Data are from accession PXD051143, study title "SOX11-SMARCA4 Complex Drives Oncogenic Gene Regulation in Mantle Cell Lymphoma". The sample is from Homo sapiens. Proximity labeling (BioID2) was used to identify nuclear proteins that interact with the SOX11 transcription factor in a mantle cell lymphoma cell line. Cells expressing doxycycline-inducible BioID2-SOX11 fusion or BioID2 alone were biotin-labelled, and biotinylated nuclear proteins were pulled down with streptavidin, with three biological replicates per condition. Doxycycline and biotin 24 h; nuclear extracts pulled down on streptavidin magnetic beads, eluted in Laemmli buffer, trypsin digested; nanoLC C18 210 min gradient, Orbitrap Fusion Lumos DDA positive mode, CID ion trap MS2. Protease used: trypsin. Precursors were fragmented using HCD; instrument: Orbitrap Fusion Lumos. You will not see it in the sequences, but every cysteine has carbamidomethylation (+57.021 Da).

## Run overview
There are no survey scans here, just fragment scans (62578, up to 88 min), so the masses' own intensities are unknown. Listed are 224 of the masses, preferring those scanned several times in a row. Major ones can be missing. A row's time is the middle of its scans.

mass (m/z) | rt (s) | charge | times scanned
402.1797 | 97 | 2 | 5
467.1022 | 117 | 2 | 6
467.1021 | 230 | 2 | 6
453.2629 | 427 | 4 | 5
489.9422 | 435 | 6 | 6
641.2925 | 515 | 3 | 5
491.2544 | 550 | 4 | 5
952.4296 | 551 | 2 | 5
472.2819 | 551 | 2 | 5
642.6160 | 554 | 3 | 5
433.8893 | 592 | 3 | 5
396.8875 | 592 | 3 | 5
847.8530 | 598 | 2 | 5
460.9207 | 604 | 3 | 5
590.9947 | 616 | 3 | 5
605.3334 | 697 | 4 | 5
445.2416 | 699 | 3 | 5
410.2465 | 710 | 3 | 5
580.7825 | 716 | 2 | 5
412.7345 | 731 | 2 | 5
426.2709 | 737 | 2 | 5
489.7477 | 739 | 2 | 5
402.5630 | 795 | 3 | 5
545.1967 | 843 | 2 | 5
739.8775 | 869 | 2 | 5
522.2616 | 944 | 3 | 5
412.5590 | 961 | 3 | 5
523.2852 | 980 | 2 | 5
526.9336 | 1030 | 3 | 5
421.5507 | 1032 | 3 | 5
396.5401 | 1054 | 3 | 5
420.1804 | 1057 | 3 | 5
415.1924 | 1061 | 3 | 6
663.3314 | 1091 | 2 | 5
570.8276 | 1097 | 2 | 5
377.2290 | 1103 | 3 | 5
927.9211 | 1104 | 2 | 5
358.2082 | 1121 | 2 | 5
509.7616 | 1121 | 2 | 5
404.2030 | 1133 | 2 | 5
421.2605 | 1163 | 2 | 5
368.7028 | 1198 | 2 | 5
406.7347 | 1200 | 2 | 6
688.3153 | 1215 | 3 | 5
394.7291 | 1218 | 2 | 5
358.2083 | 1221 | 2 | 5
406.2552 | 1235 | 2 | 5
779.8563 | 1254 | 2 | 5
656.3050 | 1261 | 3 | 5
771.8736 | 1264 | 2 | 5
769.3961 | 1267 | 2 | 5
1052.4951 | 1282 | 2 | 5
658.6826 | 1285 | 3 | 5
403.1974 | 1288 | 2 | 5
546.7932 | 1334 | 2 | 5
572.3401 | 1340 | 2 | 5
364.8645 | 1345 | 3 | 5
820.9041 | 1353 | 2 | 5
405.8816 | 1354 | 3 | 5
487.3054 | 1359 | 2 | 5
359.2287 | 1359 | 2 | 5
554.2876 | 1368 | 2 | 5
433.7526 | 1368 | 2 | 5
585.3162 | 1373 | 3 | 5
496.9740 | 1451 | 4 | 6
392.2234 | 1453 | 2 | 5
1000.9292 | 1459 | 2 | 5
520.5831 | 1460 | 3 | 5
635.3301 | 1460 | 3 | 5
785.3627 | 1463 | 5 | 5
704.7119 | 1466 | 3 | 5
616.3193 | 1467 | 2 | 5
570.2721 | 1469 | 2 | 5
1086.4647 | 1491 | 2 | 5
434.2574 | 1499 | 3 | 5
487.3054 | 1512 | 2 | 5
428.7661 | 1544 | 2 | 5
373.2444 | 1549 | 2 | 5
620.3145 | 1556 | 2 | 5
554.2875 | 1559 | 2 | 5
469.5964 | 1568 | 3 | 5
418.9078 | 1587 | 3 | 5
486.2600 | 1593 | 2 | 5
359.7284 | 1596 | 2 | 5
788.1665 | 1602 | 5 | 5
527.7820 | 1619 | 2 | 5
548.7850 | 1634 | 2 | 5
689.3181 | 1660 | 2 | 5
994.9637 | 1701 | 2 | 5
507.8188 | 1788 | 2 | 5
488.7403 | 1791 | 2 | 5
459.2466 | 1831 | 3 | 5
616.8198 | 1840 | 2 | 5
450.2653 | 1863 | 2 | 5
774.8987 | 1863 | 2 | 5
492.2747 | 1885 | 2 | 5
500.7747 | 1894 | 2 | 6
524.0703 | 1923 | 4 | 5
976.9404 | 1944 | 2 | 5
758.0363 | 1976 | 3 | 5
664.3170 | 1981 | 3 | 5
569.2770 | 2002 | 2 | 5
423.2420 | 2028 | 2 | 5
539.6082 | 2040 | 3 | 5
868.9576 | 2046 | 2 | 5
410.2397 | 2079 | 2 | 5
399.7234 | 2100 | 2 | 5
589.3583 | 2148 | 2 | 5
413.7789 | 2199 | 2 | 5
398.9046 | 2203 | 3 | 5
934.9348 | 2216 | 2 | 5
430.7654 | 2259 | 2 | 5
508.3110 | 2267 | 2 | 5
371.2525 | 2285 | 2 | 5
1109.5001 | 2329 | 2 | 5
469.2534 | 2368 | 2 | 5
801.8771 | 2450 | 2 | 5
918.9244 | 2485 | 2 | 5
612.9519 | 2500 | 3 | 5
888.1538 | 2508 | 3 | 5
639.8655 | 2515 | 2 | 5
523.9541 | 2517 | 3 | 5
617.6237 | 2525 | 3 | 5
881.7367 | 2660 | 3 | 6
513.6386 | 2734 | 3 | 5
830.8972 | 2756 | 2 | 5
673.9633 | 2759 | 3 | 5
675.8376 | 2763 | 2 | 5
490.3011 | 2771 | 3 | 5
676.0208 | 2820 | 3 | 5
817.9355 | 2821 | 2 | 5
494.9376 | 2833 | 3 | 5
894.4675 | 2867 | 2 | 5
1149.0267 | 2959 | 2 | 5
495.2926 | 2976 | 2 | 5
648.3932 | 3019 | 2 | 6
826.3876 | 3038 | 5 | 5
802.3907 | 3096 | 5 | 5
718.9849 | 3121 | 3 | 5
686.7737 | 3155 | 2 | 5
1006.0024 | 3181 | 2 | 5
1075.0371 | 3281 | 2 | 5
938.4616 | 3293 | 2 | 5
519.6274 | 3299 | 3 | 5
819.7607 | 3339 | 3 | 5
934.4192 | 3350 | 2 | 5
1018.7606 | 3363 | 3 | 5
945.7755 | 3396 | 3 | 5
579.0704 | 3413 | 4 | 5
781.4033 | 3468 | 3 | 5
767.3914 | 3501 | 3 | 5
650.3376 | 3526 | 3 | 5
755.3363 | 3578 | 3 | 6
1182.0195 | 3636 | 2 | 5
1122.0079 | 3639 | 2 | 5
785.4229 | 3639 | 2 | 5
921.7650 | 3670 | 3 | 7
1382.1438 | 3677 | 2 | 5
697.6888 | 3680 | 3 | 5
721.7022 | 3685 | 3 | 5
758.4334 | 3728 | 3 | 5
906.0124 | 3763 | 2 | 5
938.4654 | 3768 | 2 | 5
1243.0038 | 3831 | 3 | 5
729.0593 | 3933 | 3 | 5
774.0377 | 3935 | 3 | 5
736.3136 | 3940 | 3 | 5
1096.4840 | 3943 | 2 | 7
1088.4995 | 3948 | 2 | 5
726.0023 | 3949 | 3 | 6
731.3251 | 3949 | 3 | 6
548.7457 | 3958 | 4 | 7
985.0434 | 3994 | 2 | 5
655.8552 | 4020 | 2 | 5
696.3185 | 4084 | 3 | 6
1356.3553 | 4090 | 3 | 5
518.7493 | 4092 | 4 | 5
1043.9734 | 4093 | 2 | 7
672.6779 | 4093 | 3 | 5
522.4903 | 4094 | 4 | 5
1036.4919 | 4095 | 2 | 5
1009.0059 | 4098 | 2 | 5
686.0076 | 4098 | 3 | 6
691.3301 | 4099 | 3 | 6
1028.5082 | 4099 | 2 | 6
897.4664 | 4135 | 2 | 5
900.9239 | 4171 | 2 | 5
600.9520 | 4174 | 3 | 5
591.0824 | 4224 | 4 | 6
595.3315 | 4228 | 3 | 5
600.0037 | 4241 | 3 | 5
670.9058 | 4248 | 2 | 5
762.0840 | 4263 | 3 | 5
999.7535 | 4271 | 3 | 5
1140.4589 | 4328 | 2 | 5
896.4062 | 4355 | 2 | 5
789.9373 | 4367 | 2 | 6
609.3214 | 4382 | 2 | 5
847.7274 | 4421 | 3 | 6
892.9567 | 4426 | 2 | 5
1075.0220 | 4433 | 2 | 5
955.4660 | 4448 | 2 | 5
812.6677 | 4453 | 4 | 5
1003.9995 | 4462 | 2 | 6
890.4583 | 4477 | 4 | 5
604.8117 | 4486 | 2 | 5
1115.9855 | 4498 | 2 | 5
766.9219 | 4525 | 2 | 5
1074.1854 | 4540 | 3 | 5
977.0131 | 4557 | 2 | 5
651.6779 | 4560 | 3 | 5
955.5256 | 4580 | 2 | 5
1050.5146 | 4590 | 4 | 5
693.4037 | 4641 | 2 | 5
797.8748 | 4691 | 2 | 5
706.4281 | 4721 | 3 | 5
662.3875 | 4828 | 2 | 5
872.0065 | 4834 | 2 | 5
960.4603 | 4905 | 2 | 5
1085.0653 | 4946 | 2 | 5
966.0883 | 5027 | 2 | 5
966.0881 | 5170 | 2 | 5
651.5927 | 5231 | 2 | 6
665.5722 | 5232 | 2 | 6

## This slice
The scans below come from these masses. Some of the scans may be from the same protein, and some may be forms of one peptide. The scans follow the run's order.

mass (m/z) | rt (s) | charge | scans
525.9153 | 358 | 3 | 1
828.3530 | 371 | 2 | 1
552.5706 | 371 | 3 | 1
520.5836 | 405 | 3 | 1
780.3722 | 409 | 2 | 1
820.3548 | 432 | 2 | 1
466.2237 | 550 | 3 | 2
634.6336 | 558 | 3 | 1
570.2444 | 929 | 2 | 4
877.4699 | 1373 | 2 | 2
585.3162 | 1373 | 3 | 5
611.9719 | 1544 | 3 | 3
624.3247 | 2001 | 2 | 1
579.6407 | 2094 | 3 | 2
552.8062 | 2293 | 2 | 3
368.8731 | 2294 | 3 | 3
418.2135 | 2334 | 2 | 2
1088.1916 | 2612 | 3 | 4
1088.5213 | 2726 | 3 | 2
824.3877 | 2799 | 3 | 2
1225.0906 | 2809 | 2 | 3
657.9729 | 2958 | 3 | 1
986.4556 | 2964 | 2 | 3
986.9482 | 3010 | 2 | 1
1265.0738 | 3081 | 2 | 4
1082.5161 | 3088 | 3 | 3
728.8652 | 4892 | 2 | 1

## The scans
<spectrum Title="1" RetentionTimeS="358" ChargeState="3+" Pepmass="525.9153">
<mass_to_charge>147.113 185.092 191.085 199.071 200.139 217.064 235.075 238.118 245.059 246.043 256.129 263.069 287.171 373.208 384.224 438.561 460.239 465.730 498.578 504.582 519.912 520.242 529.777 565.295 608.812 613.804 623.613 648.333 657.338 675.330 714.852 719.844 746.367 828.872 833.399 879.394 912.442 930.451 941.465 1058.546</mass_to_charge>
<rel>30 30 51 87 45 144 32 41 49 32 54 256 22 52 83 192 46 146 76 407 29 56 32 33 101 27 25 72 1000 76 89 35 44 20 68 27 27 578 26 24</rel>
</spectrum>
Peaks accounted for:
147.113: y1
185.092: int. PS
199.071: b2-CH4SO
200.139: int. AK
235.075: a2
238.118: int. PSA-H2O
245.059: b2-H2O
256.129: int. PSA
263.069: b2
287.171: int. SAK
373.208: y3
384.224: int. PSAK
438.561: y13+++
460.239: y4
465.730: y9++
504.582: p-CH4SO+++
519.912: p-H2O+++
520.242: p-NH3+++
529.777: y10++
565.295: y11++
608.812: y12++
648.333: y13-H2O++
657.338: y13++
675.330: y6
714.852: y14++
746.367: y7
833.399: y8
912.442: y9-H2O
930.451: y9
1058.546: y10
Best match: M(ox)DPSAKPSASQSPEK (very strong)
Source protein: Transcription factor SOX-11 (SOX11, P35716)

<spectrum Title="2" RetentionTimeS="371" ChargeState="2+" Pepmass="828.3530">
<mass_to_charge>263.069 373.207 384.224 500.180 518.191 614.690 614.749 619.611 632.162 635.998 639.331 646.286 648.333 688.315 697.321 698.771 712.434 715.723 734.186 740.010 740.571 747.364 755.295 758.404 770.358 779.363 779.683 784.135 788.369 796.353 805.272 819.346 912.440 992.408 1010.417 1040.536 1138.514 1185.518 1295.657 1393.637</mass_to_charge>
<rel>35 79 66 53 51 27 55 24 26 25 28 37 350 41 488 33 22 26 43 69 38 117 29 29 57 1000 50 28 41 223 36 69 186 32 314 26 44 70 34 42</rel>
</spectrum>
Compared with scan 1, the neutral mass is about 79.97 Da heavier. The peaks in common include that scan's b2 and y3. Shifted by that mass, divided by the ion's charge: scan 1's y6 to 755.295, y9 to 1010.417, y10 to 1138.514, y13++ to 697.321.
Peaks accounted for:
263.069: b2
373.207: y3
384.224: int. PSAK
500.180: b5-H2O
518.191: b5
646.286: b6
648.333: y13-H3PO4++
688.315: y13-H2O++
697.321: y13++
755.295: y6
779.363: p-H3PO4++
796.353: p-CH4SO++
819.346: p-H2O++
912.440: y9-H3PO4
992.408: y9-H2O
1010.417: y9
1040.536: y10-H3PO4
1138.514: y10
1185.518: b12-H3PO4
1295.657: y13-H3PO4
1393.637: y13
Best match: M(ox)DPSAKPSASQS(ph)PEK (moderate); M(ox)DPSAKPSAS(ph)QSPEK (very weak)
Source protein: Transcription factor SOX-11 (SOX11, P35716)

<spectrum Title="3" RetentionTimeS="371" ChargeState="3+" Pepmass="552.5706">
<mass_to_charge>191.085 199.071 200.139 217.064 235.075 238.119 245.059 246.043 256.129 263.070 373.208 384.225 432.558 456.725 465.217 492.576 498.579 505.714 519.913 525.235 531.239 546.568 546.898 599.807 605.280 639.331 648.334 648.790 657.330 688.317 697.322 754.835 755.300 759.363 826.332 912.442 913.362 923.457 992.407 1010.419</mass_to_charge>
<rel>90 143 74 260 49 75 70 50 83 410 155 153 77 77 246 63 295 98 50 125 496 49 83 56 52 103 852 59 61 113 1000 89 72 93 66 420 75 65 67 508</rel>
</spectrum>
Relative to scan 1, the neutral mass is about 79.97 Da heavier. Recurring here: that scan's b2 and y3. Shifted by that mass, divided by the ion's charge: that scan's y6 to 755.300, y7 to 826.332, y8 to 913.362, y9 to 1010.419, y9++ to 505.714.
Peaks accounted for:
199.071: b2-CH4SO
200.139: int. AK
235.075: a2
238.119: int. PSA-H2O
245.059: b2-H2O
256.129: int. PSA
263.070: b2
373.208: y3
384.225: int. PSAK
456.725: y9-H3PO4++
465.217: y13+++
505.714: y9++
519.913: p-H3PO4+++
531.239: p-CH4SO+++
546.568: p-H2O+++
546.898: p-NH3+++
599.807: y12-H3PO4++
605.280: y11++
648.334: y13-H3PO4++
648.790: y12++
688.317: y13-H2O++
697.322: y13++
754.835: y14++
755.300: y6
826.332: y7
912.442: y9-H3PO4
913.362: y8
992.407: y9-H2O
1010.419: y9
Best match: M(ox)DPSAKPSASQS(ph)PEK (strong); M(ox)DPSAKPSAS(ph)QSPEK (very weak)
Source protein: Transcription factor SOX-11 (SOX11, P35716)

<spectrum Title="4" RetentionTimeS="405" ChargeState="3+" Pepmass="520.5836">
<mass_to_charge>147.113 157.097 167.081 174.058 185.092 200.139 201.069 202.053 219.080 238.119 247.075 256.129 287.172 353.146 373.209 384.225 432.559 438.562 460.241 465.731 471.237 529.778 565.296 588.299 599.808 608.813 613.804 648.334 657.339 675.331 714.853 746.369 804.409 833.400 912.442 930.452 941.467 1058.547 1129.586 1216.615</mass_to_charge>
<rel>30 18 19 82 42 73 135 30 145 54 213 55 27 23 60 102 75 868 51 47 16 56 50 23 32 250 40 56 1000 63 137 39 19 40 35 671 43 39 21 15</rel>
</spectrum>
Relative to scan 1, this peptide measures about 16.00 Da lighter. Shared peaks include scan 1's y9++, y10, y10++, y11++, y12++, y13++, y13+++ and y14++. Shifted by that mass: that scan's b2 to 247.075.
Peaks accounted for:
147.113: y1
157.097: int. PS-CO
167.081: int. PS-H2O
185.092: int. PS
200.139: int. AK
219.080: a2
238.119: int. PSA-H2O
247.075: b2
256.129: int. PSA
287.172: int. SAK
373.209: y3
384.225: int. PSAK
438.562: y13+++
460.241: y4
465.731: y9++
529.778: y10++
565.296: y11++
588.299: y5
599.808: y12-H2O++
608.813: y12++
648.334: y13-H2O++
657.339: y13++
675.331: y6
714.853: y14++
746.369: y7
833.400: y8
912.442: y9-H2O
930.452: y9
1058.547: y10
1129.586: y11
1216.615: y12
Best match: MDPSAKPSASQSPEK (very strong)
Source protein: Transcription factor SOX-11 (SOX11, P35716)

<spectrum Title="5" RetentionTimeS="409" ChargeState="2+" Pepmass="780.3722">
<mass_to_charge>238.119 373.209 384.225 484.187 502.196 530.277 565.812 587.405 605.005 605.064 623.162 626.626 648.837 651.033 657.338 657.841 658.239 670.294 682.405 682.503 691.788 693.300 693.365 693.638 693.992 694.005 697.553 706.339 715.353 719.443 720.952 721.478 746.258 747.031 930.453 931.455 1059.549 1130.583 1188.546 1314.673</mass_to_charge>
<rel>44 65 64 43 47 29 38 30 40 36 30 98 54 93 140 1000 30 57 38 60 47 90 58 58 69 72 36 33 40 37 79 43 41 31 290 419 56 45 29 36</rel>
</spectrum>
Same neutral mass as scan 4, at another charge and at about the same time. Shared peaks include that scan's y3, y9 and y13++.
Peaks accounted for:
373.209: y3
484.187: b5-H2O
502.196: b5
648.837: y13-NH3++
657.338: y13++
706.339: y14-NH3++
930.453: y9
Best match: MDPSAKPSASQSPEK (strong)
Source protein: Transcription factor SOX-11 (SOX11, P35716)

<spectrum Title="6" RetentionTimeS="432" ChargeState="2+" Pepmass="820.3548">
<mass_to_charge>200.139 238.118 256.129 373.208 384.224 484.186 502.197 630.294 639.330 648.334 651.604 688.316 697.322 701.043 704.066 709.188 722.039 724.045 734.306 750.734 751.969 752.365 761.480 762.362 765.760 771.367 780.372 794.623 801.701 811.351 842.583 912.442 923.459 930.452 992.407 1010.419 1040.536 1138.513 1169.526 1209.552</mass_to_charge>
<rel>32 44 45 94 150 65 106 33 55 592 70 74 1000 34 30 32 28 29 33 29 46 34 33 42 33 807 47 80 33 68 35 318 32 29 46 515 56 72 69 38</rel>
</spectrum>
Against scan 3, the neutral mass is about 15.99 Da lighter. Recurring here: scan 3's y3, y9 and y13++.
Peaks accounted for:
200.139: int. AK
238.118: int. PSA-H2O
256.129: int. PSA
373.208: y3
384.224: int. PSAK
484.186: b5-H2O
502.197: b5
630.294: b6
648.334: y13-H3PO4++
688.316: y13-H2O++
697.322: y13++
771.367: p-H3PO4++
811.351: p-H2O++
912.442: y9-H3PO4
992.407: y9-H2O
1010.419: y9
1040.536: y10-H3PO4
1138.513: y10
1169.526: b12-H3PO4
1209.552: y11
Best match: MDPSAKPSASQS(ph)PEK (weak); MDPSAKPSAS(ph)QSPEK (very weak); MDPSAKPS(ph)ASQSPEK (very weak)
Source protein: Transcription factor SOX-11 (SOX11, P35716)

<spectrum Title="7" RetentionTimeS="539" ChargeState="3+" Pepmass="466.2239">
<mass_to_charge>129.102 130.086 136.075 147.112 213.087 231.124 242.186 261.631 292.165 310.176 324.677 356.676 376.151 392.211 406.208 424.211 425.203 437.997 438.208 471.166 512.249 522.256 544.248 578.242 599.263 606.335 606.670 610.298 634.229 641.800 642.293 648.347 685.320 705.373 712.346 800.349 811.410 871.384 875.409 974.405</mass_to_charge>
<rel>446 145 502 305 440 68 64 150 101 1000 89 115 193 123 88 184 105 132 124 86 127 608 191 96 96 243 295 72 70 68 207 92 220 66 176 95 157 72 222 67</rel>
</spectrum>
Peaks accounted for:
129.102: y1-H2O
130.086: y1-NH3
136.075: immonium Y
147.112: y1
213.087: int. PD
242.186: b2
261.631: y4++
292.165: y2-H2O
310.176: y2
356.676: b6++
376.151: int. DYP
425.203: y3
438.208: b7++
471.166: int. HM(ox)AD
522.256: y4
544.248: b9++
578.242: y9++
642.293: y10++
648.347: b6-CH4SO
685.320: y5
712.346: b6
800.349: y6
811.410: b7-CH4SO
871.384: y7
875.409: b7
Best match: LKHM(ox)ADYPDYK (very strong)
Source protein: Transcription factor SOX-11 (SOX11, P35716) (or a close relative)

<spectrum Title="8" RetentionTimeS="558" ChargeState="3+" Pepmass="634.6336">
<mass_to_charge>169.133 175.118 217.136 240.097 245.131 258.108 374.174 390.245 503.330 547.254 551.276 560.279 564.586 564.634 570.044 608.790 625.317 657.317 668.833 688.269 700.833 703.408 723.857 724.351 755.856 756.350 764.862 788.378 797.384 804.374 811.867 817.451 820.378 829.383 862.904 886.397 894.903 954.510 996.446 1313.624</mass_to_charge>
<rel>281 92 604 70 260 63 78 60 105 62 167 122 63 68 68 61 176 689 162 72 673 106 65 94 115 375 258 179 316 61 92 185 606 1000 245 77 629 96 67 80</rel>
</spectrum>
Peaks accounted for:
175.118: y1
217.136: a2
240.097: int. EQ-H2O
245.131: b2
258.108: int. EQ
374.174: b3
390.245: y3
503.330: y4
551.276: y9++
608.790: y10++
625.317: y11-CH4SO++
657.317: y11++
668.833: y12-CH4SO++
700.833: y12++
703.408: y6
755.856: y13-H2O++
756.350: y13-NH3++
764.862: y13++
797.384: y14-CH4SO++
817.451: y7
820.378: y14-H2O++
829.383: y14++
862.904: y15-CH4SO++
886.397: y15-NH3++
894.903: y15++
954.510: y8
1313.624: y11
Best match: IMEQSPDM(ox)HNAEISKR (very strong)
Source protein: Transcription factor SOX-11 (SOX11, P35716) (or a close relative)

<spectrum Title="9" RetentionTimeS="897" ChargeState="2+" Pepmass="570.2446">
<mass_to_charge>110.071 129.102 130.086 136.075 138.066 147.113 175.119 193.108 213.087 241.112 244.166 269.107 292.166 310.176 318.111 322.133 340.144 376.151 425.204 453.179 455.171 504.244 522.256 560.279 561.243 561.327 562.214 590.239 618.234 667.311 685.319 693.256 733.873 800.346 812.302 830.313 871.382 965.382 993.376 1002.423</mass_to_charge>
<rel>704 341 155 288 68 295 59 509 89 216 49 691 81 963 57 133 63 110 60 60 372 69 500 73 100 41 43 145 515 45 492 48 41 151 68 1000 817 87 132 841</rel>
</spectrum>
Compared with scan 7, the neutral mass is about 257.18 Da lighter. Recurring here: that scan's y1, y2, y3, y4, y5, y6 and y7. Shifted by that mass: that scan's b6 to 455.171 (b4 here), b7 to 618.234 (b5 here).
Peaks accounted for:
110.071: immonium H
129.102: y1-H2O
130.086: y1-NH3
136.075: immonium Y
147.113: y1
213.087: int. PD
241.112: a2
269.107: b2
292.166: y2-H2O
310.176: y2
318.111: int. MAD
322.133: b3-H2O
340.144: b3
376.151: int. DYP
425.204: y3
455.171: b4
504.244: y4-H2O
522.256: y4
561.243: p-H2O++
590.239: a5
618.234: b5
667.311: y5-H2O
685.319: y5
800.346: y6
812.302: b7-H2O
830.313: b7
871.382: y7
965.382: a8
993.376: b8
1002.423: y8
Best match: HMADYPDYK (very strong)
Source protein: Transcription factor SOX-11 (SOX11, P35716) (or a close relative)

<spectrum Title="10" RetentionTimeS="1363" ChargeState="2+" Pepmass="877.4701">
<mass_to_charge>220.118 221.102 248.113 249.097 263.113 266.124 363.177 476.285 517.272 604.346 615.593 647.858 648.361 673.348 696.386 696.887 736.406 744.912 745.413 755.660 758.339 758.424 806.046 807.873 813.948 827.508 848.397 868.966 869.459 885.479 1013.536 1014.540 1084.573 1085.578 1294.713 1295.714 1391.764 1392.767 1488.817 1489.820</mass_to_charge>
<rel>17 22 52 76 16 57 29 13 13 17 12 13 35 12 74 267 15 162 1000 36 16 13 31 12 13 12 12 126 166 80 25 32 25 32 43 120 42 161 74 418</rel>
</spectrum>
Peaks accounted for:
248.113: b2-H2O
249.097: b2-NH3
266.124: b2
363.177: b3
476.285: int. PPPLA
517.272: y5
604.346: int. PPPLAQ
647.858: y13++
696.386: y14++
744.912: y15++
869.459: b8
885.479: y9
1013.536: y10
1014.540: y10 13C
1084.573: y11
1085.578: y11 13C
1294.713: y13
1391.764: y14
1488.817: y15
Best match: QHPPPLAQPALSPASSR (strong)
Source protein: Transcription factor SOX-11 (SOX11, P35716)

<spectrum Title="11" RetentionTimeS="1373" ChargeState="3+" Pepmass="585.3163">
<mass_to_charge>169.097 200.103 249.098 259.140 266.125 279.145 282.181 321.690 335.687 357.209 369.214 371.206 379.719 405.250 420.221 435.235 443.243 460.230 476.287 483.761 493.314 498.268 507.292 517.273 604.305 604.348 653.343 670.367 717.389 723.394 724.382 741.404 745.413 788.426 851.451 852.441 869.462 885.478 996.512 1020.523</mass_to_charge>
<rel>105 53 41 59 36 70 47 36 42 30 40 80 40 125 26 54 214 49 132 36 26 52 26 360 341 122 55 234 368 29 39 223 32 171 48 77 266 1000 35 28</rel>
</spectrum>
Same neutral mass as scan 10, at another charge and at about the same time. Shared peaks include that scan's b2, b8, y5 and y9.
Peaks accounted for:
169.097: int. PA
200.103: int. AQ
249.098: b2-NH3
259.140: y5++
266.125: b2
279.145: b5++
282.181: int. PLA
335.687: b6++
369.214: int. PALS
371.206: b7++
405.250: int. PPPL
420.221: y4
435.235: b8++
443.243: y9++
460.230: b4
476.287: int. PPPLA
483.761: b9++
498.268: y10-H2O++
507.292: int. PPLAQ
517.273: y5
604.305: y6
604.348: int. PPPLAQ
653.343: b6-NH3
670.367: b6
717.389: y7
723.394: b7-H2O
724.382: b7-NH3
741.404: b7
788.426: y8
851.451: b8-H2O
852.441: b8-NH3
869.462: b8
885.478: y9
996.512: y10-NH3
1020.523: b10-NH3
Best match: QHPPPLAQPALSPASSR (very strong)
Source protein: Transcription factor SOX-11 (SOX11, P35716)

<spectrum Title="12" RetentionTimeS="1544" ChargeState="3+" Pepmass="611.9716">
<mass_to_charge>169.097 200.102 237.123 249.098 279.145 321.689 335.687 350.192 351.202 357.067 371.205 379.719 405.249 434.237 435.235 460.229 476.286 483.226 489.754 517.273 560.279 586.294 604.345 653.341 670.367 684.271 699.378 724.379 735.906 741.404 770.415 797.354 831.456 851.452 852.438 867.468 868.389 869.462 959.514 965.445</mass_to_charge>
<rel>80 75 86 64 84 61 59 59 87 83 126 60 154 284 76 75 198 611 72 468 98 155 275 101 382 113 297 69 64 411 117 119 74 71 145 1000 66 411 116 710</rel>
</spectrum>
Against scan 11, the neutral mass is about 79.97 Da heavier. Shared peaks include that scan's b5++, b6, b6++, b7, b7++, b8, b8++ and y5. Shifted by that mass, divided by the ion's charge: that scan's y6 to 684.271, y7 to 797.354, y8 to 868.389, y9 to 965.445, y9++ to 483.226.
Peaks accounted for:
169.097: int. PA
200.102: int. AQ
249.098: b2-NH3
279.145: b5++
335.687: b6++
350.192: y7-H3PO4++
371.205: b7++
405.249: int. PPPL
434.237: y9-H3PO4++
435.235: b8++
460.229: b4
476.286: int. PPPLA
483.226: y9++
517.273: y5
586.294: y6-H3PO4
604.345: int. PPPLAQ
653.341: b6-NH3
670.367: b6
684.271: y6
699.378: y7-H3PO4
724.379: b7-NH3
735.906: y15-H3PO4++
741.404: b7
770.415: y8-H3PO4
797.354: y7
851.452: b8-H2O
852.438: b8-NH3
867.468: y9-H3PO4
868.389: y8
869.462: b8
965.445: y9
Best match: QHPPPLAQPALS(ph)PASSR (very strong)
Source protein: Transcription factor SOX-11 (SOX11, P35716)

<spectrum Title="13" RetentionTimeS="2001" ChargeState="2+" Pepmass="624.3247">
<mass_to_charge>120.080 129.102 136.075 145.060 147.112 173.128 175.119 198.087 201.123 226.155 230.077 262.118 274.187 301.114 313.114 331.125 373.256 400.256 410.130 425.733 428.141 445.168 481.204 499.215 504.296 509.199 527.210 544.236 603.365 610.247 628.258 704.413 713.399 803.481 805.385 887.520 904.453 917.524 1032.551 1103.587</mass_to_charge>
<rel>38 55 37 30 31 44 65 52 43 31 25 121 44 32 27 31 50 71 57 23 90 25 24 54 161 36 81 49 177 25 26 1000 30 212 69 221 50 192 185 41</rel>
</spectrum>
Peaks accounted for:
145.060: b2
173.128: int. VT-CO
175.119: y1
198.087: b3-H2O
201.123: int. VT
230.077: int. DN
274.187: y2
301.114: int. ADN
313.114: b4-H2O
331.125: b4
373.256: y3
428.141: b5-NH3
445.168: b5
504.296: y4
527.210: b6-NH3
544.236: b6
603.365: y5
628.258: b7-NH3
704.413: y6
803.481: y7
917.524: y8
1032.551: y9
1103.587: y10
Best match: GSADNVTVMVVR (very strong)
Source protein: Integrin-linked kinase-associated serine/threonine phosphatase 2C (ILKAP, Q9H0C8)

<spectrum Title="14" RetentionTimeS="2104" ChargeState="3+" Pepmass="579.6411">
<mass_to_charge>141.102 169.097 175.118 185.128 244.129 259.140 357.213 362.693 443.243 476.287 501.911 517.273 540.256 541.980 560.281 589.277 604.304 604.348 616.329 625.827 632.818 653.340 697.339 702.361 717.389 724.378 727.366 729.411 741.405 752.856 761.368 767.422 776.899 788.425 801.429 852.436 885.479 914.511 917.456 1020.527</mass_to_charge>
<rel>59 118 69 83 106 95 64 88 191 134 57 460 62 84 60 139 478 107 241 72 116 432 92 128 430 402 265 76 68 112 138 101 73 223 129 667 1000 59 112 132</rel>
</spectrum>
Relative to scan 10, the neutral mass is about 17.02 Da lighter. Shared peaks include that scan's y5 and y9. Moved by the same mass: scan 10's b8 to 852.436.
Peaks accounted for:
141.102: int. PA-CO
169.097: int. PA
175.118: y1
185.128: int. LA
259.140: y5++
362.693: b7++
443.243: y9++
476.287: int. PPPLA
517.273: y5
540.256: b5
604.304: y6
604.348: int. PPPLAQ
653.340: b6
717.389: y7
724.378: b7
788.425: y8
852.436: b8
885.479: y9
1020.527: b10
Best match: (pyro)-QHPPPLAQPALSPASSR (very strong)
Source protein: Transcription factor SOX-11 (SOX11, P35716)

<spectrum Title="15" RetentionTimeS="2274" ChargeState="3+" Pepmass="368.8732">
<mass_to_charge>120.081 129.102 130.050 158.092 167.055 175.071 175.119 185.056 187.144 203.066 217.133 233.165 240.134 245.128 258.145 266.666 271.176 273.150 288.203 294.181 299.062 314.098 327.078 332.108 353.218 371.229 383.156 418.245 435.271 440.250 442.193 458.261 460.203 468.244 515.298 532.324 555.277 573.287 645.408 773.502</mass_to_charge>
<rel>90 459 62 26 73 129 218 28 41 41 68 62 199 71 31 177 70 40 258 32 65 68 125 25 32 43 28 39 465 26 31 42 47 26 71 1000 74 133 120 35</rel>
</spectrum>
Peaks accounted for:
120.081: immonium F
158.092: y1-NH3
175.071: a2
175.119: y1
185.056: b2-H2O
203.066: b2
217.133: int. PF-CO
240.134: int. EK-H2O
245.128: int. PF
258.145: int. EK
266.666: y4++
271.176: y2-NH3
288.203: y2
314.098: b3-H2O
332.108: b3
353.218: int. EKI-H2O
371.229: int. EKI
418.245: y3-NH3
435.271: y3
442.193: b4-H2O
458.261: int. SEKI
460.203: b4
515.298: y4-NH3
532.324: y4
555.277: b5-H2O
573.287: b5
645.408: y5
773.502: y6
Best match: DSEKIPFIR (very strong)
Source protein: Transcription factor SOX-11 (SOX11, P35716)

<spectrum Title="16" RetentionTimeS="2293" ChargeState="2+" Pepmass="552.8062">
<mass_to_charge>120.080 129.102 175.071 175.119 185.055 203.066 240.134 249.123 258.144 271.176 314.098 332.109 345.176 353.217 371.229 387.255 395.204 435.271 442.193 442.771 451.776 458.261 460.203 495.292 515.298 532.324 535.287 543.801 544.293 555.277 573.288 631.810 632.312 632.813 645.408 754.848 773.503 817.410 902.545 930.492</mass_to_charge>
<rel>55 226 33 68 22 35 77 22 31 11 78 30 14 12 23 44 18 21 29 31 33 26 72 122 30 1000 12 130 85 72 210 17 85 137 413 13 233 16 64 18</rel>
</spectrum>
Same neutral mass as scan 15, in a different charge state and at about the same time. The peaks in common include that scan's b3, b4, b5, y1, y3, y4, y5 and y6.
Peaks accounted for:
120.080: immonium F
175.071: a2
175.119: y1
185.055: b2-H2O
203.066: b2
240.134: int. EK-H2O
258.144: int. EK
271.176: y2-NH3
314.098: b3-H2O
332.109: b3
345.176: int. SEK
353.217: int. EKI-H2O
371.229: int. EKI
387.255: y6++
435.271: y3
442.193: b4-H2O
442.771: y7-H2O++
451.776: y7++
458.261: int. SEKI
460.203: b4
495.292: y8++
515.298: y4-NH3
532.324: y4
543.801: p-H2O++
544.293: p-NH3++
555.277: b5-H2O
573.288: b5
645.408: y5
773.503: y6
817.410: b7
902.545: y7
930.492: b8
Best match: DSEKIPFIR (very strong)
Source protein: Transcription factor SOX-11 (SOX11, P35716)

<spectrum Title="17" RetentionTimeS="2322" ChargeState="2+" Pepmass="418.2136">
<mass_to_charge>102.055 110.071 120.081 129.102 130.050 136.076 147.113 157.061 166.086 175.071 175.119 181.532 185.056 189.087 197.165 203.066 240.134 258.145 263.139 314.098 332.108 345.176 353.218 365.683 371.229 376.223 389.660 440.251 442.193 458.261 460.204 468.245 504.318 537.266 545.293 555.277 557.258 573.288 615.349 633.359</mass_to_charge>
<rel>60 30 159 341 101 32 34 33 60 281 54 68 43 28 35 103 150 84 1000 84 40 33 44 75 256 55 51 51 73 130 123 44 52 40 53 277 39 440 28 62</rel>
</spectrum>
Relative to scan 15, the neutral mass is about 269.19 Da lighter. Recurring here: that scan's b2, b3, b4 and b5. Moved by the same mass: that scan's y3 to 166.086 (y1 here), y4 to 263.139 (y2 here), y5 to 376.223 (y3 here), y6 to 504.318 (y4 here).
Peaks accounted for:
102.055: immonium E
120.081: immonium F
166.086: y1
175.071: a2
185.056: b2-H2O
203.066: b2
240.134: int. EK-H2O
258.145: int. EK
263.139: y2
314.098: b3-H2O
332.108: b3
345.176: int. SEK
353.218: int. EKI-H2O
371.229: int. EKI
376.223: y3
442.193: b4-H2O
458.261: int. SEKI
460.204: b4
504.318: y4
545.293: a5
555.277: b5-H2O
573.288: b5
615.349: y5-H2O
633.359: y5
Best match: DSEKIPF (very strong)
Source protein: Transcription factor SOX-11 (SOX11, P35716) (or a close relative)

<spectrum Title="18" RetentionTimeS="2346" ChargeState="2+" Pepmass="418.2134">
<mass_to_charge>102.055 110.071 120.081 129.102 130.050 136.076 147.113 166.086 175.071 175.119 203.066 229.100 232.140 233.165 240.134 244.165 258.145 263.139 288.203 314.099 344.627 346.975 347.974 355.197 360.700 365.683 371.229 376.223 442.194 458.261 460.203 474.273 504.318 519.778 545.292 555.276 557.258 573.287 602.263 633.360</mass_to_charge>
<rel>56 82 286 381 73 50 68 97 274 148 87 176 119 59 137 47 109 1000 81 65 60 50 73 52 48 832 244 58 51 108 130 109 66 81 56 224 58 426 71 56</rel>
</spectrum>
Same precursor as scan 17 and at about the same time. Shared peaks include scan 17's b2, b4, b5, y1, y2, y3, y4 and y5.
Peaks accounted for:
102.055: immonium E
120.081: immonium F
166.086: y1
175.071: a2
203.066: b2
240.134: int. EK-H2O
258.145: int. EK
263.139: y2
314.099: b3-H2O
360.700: y6++
371.229: int. EKI
376.223: y3
442.194: b4-H2O
458.261: int. SEKI
460.203: b4
504.318: y4
545.292: a5
555.276: b5-H2O
573.287: b5
633.360: y5
Best match: DSEKIPF (very strong)
Source protein: Transcription factor SOX-11 (SOX11, P35716) (or a close relative)

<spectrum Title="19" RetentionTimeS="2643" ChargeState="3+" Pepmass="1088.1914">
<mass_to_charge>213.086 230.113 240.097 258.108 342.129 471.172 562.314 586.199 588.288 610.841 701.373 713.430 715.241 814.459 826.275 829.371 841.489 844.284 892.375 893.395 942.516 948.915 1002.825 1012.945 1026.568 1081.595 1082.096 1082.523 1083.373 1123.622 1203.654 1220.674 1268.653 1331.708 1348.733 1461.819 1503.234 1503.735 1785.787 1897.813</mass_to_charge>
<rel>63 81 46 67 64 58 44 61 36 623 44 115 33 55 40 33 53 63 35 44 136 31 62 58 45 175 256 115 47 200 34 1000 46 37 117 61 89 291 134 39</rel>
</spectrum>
Peaks accounted for:
213.086: int. PD
230.113: a2
240.097: b2-H2O
258.108: b2
342.129: int. EPD
471.172: int. EPDE
562.314: y10++
586.199: int. PDEED
588.288: int. PPHQQ
610.841: y11++
701.373: int. PPHQQL
713.430: y6
715.241: int. PDEEDE
826.275: b7-NH3
841.489: y7
892.375: b15-H2O++
948.915: b16-H2O++
1012.945: b17-H2O++
1026.568: y9
1081.595: y19++
1082.096: y19++ 13C
1082.523: p-NH3+++
1083.373: b9-H2O
1123.622: y10
1203.654: y11-NH3
1220.674: y11
1331.708: y12-NH3
1348.733: y12
1461.819: y13
1503.234: y26++
1503.735: y26++ 13C
1897.813: b16-NH3
Best match: QEPDEEDEEPPHQQLLQPPGQQPSQLLR (strong)
Source protein: Transcription factor SOX-11 (SOX11, P35716)

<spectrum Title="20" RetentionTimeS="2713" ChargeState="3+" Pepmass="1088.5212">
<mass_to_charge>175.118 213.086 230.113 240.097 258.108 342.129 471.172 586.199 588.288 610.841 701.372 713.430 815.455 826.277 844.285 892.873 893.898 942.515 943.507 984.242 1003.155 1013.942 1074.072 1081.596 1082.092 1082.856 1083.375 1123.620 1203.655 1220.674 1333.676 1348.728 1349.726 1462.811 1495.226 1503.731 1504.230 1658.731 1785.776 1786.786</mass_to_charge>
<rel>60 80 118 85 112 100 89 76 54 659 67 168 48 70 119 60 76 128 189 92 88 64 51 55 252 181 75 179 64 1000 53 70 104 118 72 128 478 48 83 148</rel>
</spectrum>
Compared with scan 19, the neutral mass is about 0.99 Da heavier. The peaks in common include that scan's b2, y6, y10, y11 and y11++. Shifted by that mass, divided by the ion's charge: that scan's y12 to 1349.726, y13 to 1462.811, y19++ to 1082.092, y26++ to 1503.731.
Peaks accounted for:
175.118: y1
213.086: int. PD
230.113: a2
240.097: b2-H2O
258.108: b2
342.129: int. EPD
471.172: int. EPDE
586.199: int. PDEED
588.288: int. PPHQQ
610.841: y11++
701.372: int. PPHQQL
713.430: y6
826.277: b7-NH3
892.873: b15-NH3++
1013.942: b17-NH3++
1082.092: y19++
1082.856: p-NH3+++
1083.375: b9-H2O
1123.620: y10
1203.655: y11-NH3
1220.674: y11
1349.726: y12
1462.811: y13
1495.226: y26-NH3++
1503.731: y26++
Best match: QEPDEEDEEPPHQQLLQ(deam)PPGQQPSQLLR (weak); QEPDEEDEEPPHQQ(deam)LLQPPGQQPSQLLR (very weak); QEPDEEDEEPPHQ(deam)QLLQPPGQQPSQLLR (very weak)
Source protein: Transcription factor SOX-11 (SOX11, P35716)

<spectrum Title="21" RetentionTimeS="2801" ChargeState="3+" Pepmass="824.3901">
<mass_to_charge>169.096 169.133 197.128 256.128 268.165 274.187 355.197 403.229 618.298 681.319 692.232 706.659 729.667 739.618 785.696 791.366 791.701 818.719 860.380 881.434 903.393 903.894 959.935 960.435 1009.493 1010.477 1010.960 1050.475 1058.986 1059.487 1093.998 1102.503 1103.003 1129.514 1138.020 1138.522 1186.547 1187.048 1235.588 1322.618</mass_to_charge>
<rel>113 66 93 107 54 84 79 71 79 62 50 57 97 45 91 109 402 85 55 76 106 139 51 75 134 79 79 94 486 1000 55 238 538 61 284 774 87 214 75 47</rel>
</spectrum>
Peaks accounted for:
169.096: int. PA
169.133: a2
197.128: b2
256.128: int. PAS
268.165: b3
274.187: y2
355.197: b4
403.229: y3
618.298: y11++
681.319: y5
791.366: y23+++
818.719: p-NH3+++
881.434: y7
903.393: y17++
903.894: y17++ 13C
959.935: y18++
960.435: y18++ 13C
1009.493: y9
1050.475: y20-NH3++
1058.986: y20++
1059.487: y20++ 13C
1102.503: y21++
1103.003: y21++ 13C
1129.514: y22-NH3++
1138.020: y22++
1186.547: y23++
1187.048: y23++ 13C
1235.588: y11
1322.618: y12
Best match: VPASPTLSSSAESPEGASLYDEVR plus a sodium ion in place of a proton (+21.982 Da), site not determined (strong)
Source protein: Transcription factor SOX-11 (SOX11, P35716)

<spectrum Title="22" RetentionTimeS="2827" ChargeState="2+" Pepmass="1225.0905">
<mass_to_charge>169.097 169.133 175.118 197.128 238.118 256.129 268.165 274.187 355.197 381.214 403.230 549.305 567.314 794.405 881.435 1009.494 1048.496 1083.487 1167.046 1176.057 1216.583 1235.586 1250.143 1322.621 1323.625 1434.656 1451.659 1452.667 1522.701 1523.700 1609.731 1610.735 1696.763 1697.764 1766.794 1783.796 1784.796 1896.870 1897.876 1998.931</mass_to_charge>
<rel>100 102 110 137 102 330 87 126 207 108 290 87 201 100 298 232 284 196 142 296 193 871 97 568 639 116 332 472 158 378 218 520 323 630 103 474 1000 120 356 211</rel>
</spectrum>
Compared with scan 21, the neutral mass is about 21.98 Da lighter. Shared peaks include scan 21's b3, b4, y2, y3, y7, y9, y11 and y12.
Peaks accounted for:
169.097: int. PA
169.133: a2
175.118: y1
197.128: b2
238.118: int. PAS-H2O
256.129: int. PAS
268.165: b3
274.187: y2
355.197: b4
403.230: y3
567.314: int. PASPTL
794.405: y6
881.435: y7
1009.494: y9
1167.046: y23-NH3++
1216.583: p-NH3++
1235.586: y11
1322.621: y12
1323.625: y12 13C
1451.659: y13
1452.667: y13 13C
1522.701: y14
1609.731: y15
1696.763: y16
1697.764: y16 13C
1783.796: y17
1784.796: y17 13C
1896.870: y18
Best match: VPASPTLSSSAESPEGASLYDEVR (very strong)
Source protein: Transcription factor SOX-11 (SOX11, P35716)

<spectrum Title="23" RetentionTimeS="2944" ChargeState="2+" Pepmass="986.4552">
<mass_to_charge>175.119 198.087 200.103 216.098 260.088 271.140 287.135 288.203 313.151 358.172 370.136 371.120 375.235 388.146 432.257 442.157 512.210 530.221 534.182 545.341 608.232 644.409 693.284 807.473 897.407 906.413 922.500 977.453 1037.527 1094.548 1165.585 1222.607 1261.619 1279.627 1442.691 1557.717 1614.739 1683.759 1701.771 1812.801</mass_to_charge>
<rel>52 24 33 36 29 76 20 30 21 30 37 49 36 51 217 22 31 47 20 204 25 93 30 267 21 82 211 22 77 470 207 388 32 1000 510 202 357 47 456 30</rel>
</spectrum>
Peaks accounted for:
175.119: y1
198.087: int. QS-H2O
200.103: int. AQ
216.098: int. QS
260.088: int. SGD
271.140: b3
287.135: int. AQS
288.203: y2
358.172: b4
375.235: y3
388.146: int. QSGD
432.257: y4
512.210: b6-H2O
530.221: b6
545.341: y5
644.409: y6
693.284: b7
807.473: y7
906.413: y18-H2O++
922.500: y8
977.453: p-H2O++
1037.527: y9
1094.548: y10
1165.585: y11
1222.607: y12
1261.619: y13-H2O
1279.627: y13
1442.691: y14
1557.717: y15
1614.739: y16
1683.759: y17-H2O
1701.771: y17
1812.801: y18-NH3
Best match: AAQSGDYGGAGDDYVLGSLR (very strong)
Source protein: Transcription factor SOX-11 (SOX11, P35716)

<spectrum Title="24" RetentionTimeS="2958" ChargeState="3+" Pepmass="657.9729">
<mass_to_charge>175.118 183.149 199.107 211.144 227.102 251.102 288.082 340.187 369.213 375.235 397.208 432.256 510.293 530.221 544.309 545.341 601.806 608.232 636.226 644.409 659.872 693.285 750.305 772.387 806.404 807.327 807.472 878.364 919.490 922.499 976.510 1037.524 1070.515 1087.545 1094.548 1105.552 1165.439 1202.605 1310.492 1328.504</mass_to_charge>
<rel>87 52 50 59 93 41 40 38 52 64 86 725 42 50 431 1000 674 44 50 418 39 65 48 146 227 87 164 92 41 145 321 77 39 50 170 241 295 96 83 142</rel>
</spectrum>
The same neutral mass as scan 23, in a different charge state and at about the same time. The peaks in common include that scan's y3, y4, y5, y6, y7, y8, y9 and y10.
Peaks accounted for:
175.118: y1
288.082: int. GDD
375.235: y3
432.256: y4
530.221: b6
545.341: y5
644.409: y6
693.285: b7
750.305: b8
807.327: b9
807.472: y7
878.364: b10
922.499: y8
1037.524: y9
1094.548: y10
1165.439: b13
1310.492: b14-H2O
1328.504: b14
Best match: AAQSGDYGGAGDDYVLGSLR (very strong)
Source protein: Transcription factor SOX-11 (SOX11, P35716)
Probably co-isolated: IPEGLFDPSNVK/2 at m/z 658.35, with b2 211.144, b3 340.187, b4 397.208, b5 510.293, y5 544.309, b7 772.387, y7 806.404, y8 919.490, y9 976.510, b10 1070.515, y10 1105.552, y11 1202.605

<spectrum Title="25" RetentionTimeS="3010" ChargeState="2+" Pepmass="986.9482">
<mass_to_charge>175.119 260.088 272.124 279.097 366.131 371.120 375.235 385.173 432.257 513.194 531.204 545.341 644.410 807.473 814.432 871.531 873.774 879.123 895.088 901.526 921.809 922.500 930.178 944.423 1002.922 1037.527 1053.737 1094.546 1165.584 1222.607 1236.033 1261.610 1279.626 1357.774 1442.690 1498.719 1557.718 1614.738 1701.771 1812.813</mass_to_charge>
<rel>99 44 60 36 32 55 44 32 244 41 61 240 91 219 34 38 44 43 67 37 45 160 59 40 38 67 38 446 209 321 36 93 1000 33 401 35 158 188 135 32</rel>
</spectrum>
Relative to scan 24, the neutral mass is about 0.98 Da heavier. Recurring here: scan 24's y3, y4, y5, y6, y7, y8, y9 and y10. Shifted by that mass: scan 24's b6 to 531.204.
Peaks accounted for:
175.119: y1
260.088: int. SGD
272.124: b3
279.097: int. DY
375.235: y3
432.257: y4
513.194: b6-H2O
531.204: b6
545.341: y5
644.410: y6
807.473: y7
922.500: y8
1037.527: y9
1094.546: y10
1165.584: y11
1222.607: y12
1261.610: y13-H2O
1279.626: y13
1442.690: y14
1557.718: y15
1614.738: y16
1701.771: y17
1812.813: y18-H2O
Best match: AAQ(deam)SGDYGGAGDDYVLGSLR (strong)
Source protein: Transcription factor SOX-11 (SOX11, P35716)

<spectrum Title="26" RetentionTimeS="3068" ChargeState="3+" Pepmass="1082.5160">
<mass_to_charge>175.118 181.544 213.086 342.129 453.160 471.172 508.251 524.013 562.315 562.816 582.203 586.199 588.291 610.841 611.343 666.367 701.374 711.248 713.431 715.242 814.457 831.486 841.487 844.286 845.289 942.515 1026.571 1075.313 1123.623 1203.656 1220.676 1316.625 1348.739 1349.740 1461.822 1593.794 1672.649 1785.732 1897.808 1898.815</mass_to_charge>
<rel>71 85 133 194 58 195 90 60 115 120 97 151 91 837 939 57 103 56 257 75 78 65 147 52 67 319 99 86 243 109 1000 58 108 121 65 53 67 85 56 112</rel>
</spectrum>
Compared with scan 19, this peptide measures about 17.03 Da lighter. The peaks in common include that scan's y7, y9, y10, y10++, y11, y11++, y12 and y13.
Peaks accounted for:
175.118: y1
213.086: a2
342.129: int. EPD
453.160: b4
471.172: int. EPDE
508.251: int. PPGQQ
562.315: y10++
562.816: y10++ 13C
582.203: b5
586.199: int. PDEED
588.291: int. PPHQQ
610.841: y11++
611.343: y11++ 13C
701.374: int. PPHQQL
711.248: b6
713.431: y6
715.242: int. PDEEDE
841.487: y7
1026.571: y9
1123.623: y10
1203.656: y11-NH3
1220.676: y11
1348.739: y12
1349.740: y12 13C
1461.822: y13
1897.808: b16
1898.815: b16 13C
Best match: (pyro)-QEPDEEDEEPPHQQLLQPPGQQPSQLLR (strong)
Source protein: Transcription factor SOX-11 (SOX11, P35716)

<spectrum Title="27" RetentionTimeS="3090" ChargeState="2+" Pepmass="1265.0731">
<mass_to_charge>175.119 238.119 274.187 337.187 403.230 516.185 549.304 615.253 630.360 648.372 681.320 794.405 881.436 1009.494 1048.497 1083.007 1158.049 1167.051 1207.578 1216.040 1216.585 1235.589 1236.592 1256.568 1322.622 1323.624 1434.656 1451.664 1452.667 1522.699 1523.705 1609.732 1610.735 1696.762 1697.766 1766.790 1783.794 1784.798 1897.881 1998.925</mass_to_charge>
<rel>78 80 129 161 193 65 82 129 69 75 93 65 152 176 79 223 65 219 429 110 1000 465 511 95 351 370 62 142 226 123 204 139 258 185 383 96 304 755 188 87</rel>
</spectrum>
Relative to scan 22, this peptide measures about 79.97 Da heavier. Recurring here: that scan's y9, y11, y12, y13, y14, y15, y16 and y17.
Peaks accounted for:
175.119: y1
274.187: y2
337.187: b4-H3PO4
403.230: y3
615.253: b6-H2O
648.372: b7-H3PO4
681.320: y5
794.405: y6
881.436: y7
1009.494: y9
1235.589: y11
1236.592: y11 13C
1256.568: p-NH3++
1322.622: y12
1323.624: y12 13C
1451.664: y13
1452.667: y13 13C
1522.699: y14
1523.705: y14 13C
1609.732: y15
1610.735: y15 13C
1696.762: y16
1783.794: y17
Best match: VPAS(ph)PTLSSSAESPEGASLYDEVR (strong)
Source protein: Transcription factor SOX-11 (SOX11, P35716)

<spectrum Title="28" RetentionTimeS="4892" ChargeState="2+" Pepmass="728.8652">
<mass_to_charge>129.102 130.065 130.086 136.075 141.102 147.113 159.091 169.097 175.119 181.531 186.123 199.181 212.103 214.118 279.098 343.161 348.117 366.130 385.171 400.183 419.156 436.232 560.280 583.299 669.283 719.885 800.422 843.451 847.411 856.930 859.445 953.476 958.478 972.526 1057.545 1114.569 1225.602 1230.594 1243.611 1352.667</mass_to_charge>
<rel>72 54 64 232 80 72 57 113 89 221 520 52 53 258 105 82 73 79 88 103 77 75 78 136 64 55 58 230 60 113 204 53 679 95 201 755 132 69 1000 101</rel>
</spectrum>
Peaks accounted for:
175.119: y1
186.123: a2
214.118: b2
343.161: b3
400.183: b4
436.232: y3
583.299: y4
843.451: y6
958.478: y7
1057.545: y8
1114.569: y9
1225.602: y10-H2O
1243.611: y10
Best match: NVEGVDIFFFNR (very strong)
Source protein: Chromodomain-helicase-DNA-binding protein 9 (CHD9, Q3L8U1)

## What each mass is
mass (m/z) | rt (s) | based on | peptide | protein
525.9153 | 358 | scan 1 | M(ox)DPSAKPSASQSPEK | SOX11
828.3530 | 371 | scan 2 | M(ox)DPSAKPSASQS(ph)PEK (site uncertain) | SOX11
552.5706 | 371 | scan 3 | M(ox)DPSAKPSASQS(ph)PEK (site uncertain) | SOX11
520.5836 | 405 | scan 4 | MDPSAKPSASQSPEK | SOX11
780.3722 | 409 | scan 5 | MDPSAKPSASQSPEK | SOX11
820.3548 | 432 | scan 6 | MDPSAKPSASQS(ph)PEK (site uncertain) | SOX11
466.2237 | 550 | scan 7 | LKHM(ox)ADYPDYK | SOX11 (or a close relative)
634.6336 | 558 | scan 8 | IMEQSPDM(ox)HNAEISKR | SOX11 (or a close relative)
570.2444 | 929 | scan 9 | HMADYPDYK | SOX11 (or a close relative)
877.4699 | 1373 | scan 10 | QHPPPLAQPALSPASSR | SOX11
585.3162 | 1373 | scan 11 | QHPPPLAQPALSPASSR | SOX11
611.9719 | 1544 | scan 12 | QHPPPLAQPALS(ph)PASSR | SOX11
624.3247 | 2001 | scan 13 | GSADNVTVMVVR | ILKAP
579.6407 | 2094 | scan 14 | (pyro)-QHPPPLAQPALSPASSR | SOX11
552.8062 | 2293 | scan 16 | DSEKIPFIR | SOX11
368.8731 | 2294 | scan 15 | DSEKIPFIR | SOX11
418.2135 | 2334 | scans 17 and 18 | DSEKIPF | SOX11 (or a close relative)
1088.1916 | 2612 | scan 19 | QEPDEEDEEPPHQQLLQPPGQQPSQLLR | SOX11
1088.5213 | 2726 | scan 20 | QEPDEEDEEPPHQQLLQ(deam)PPGQQPSQLLR (site uncertain) | SOX11
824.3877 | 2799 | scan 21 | VPASPTLSSSAESPEGASLYDEVR plus a sodium ion in place of a proton (+21.982 Da), site not determined | SOX11
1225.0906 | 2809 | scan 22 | VPASPTLSSSAESPEGASLYDEVR | SOX11
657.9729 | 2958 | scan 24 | AAQSGDYGGAGDDYVLGSLR | SOX11
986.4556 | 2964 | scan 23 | AAQSGDYGGAGDDYVLGSLR | SOX11
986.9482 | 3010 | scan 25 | AAQ(deam)SGDYGGAGDDYVLGSLR | SOX11
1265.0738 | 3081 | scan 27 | VPAS(ph)PTLSSSAESPEGASLYDEVR | SOX11
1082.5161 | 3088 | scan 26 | (pyro)-QEPDEEDEEPPHQQLLQPPGQQPSQLLR | SOX11
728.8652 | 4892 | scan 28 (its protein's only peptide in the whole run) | NVEGVDIFFFNR | CHD9 (rests on one peptide)

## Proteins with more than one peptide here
- Scans 1, 2, 3, 4, 5, 6, 7, 8, 9, 10, 11, 12, 14, 15, 16, 17, 18, 19, 20, 21, 22, 23, 24, 25, 26 and 27: 10 peptides of Transcription factor SOX-11 (SOX11, P35716). These scans cover residues 67-82, 92-100, 107-117, 126-140, 185-204, 241-268, 275-298 and 321-337 of its 441 residues. 4 of the peptides could also come from a close relative.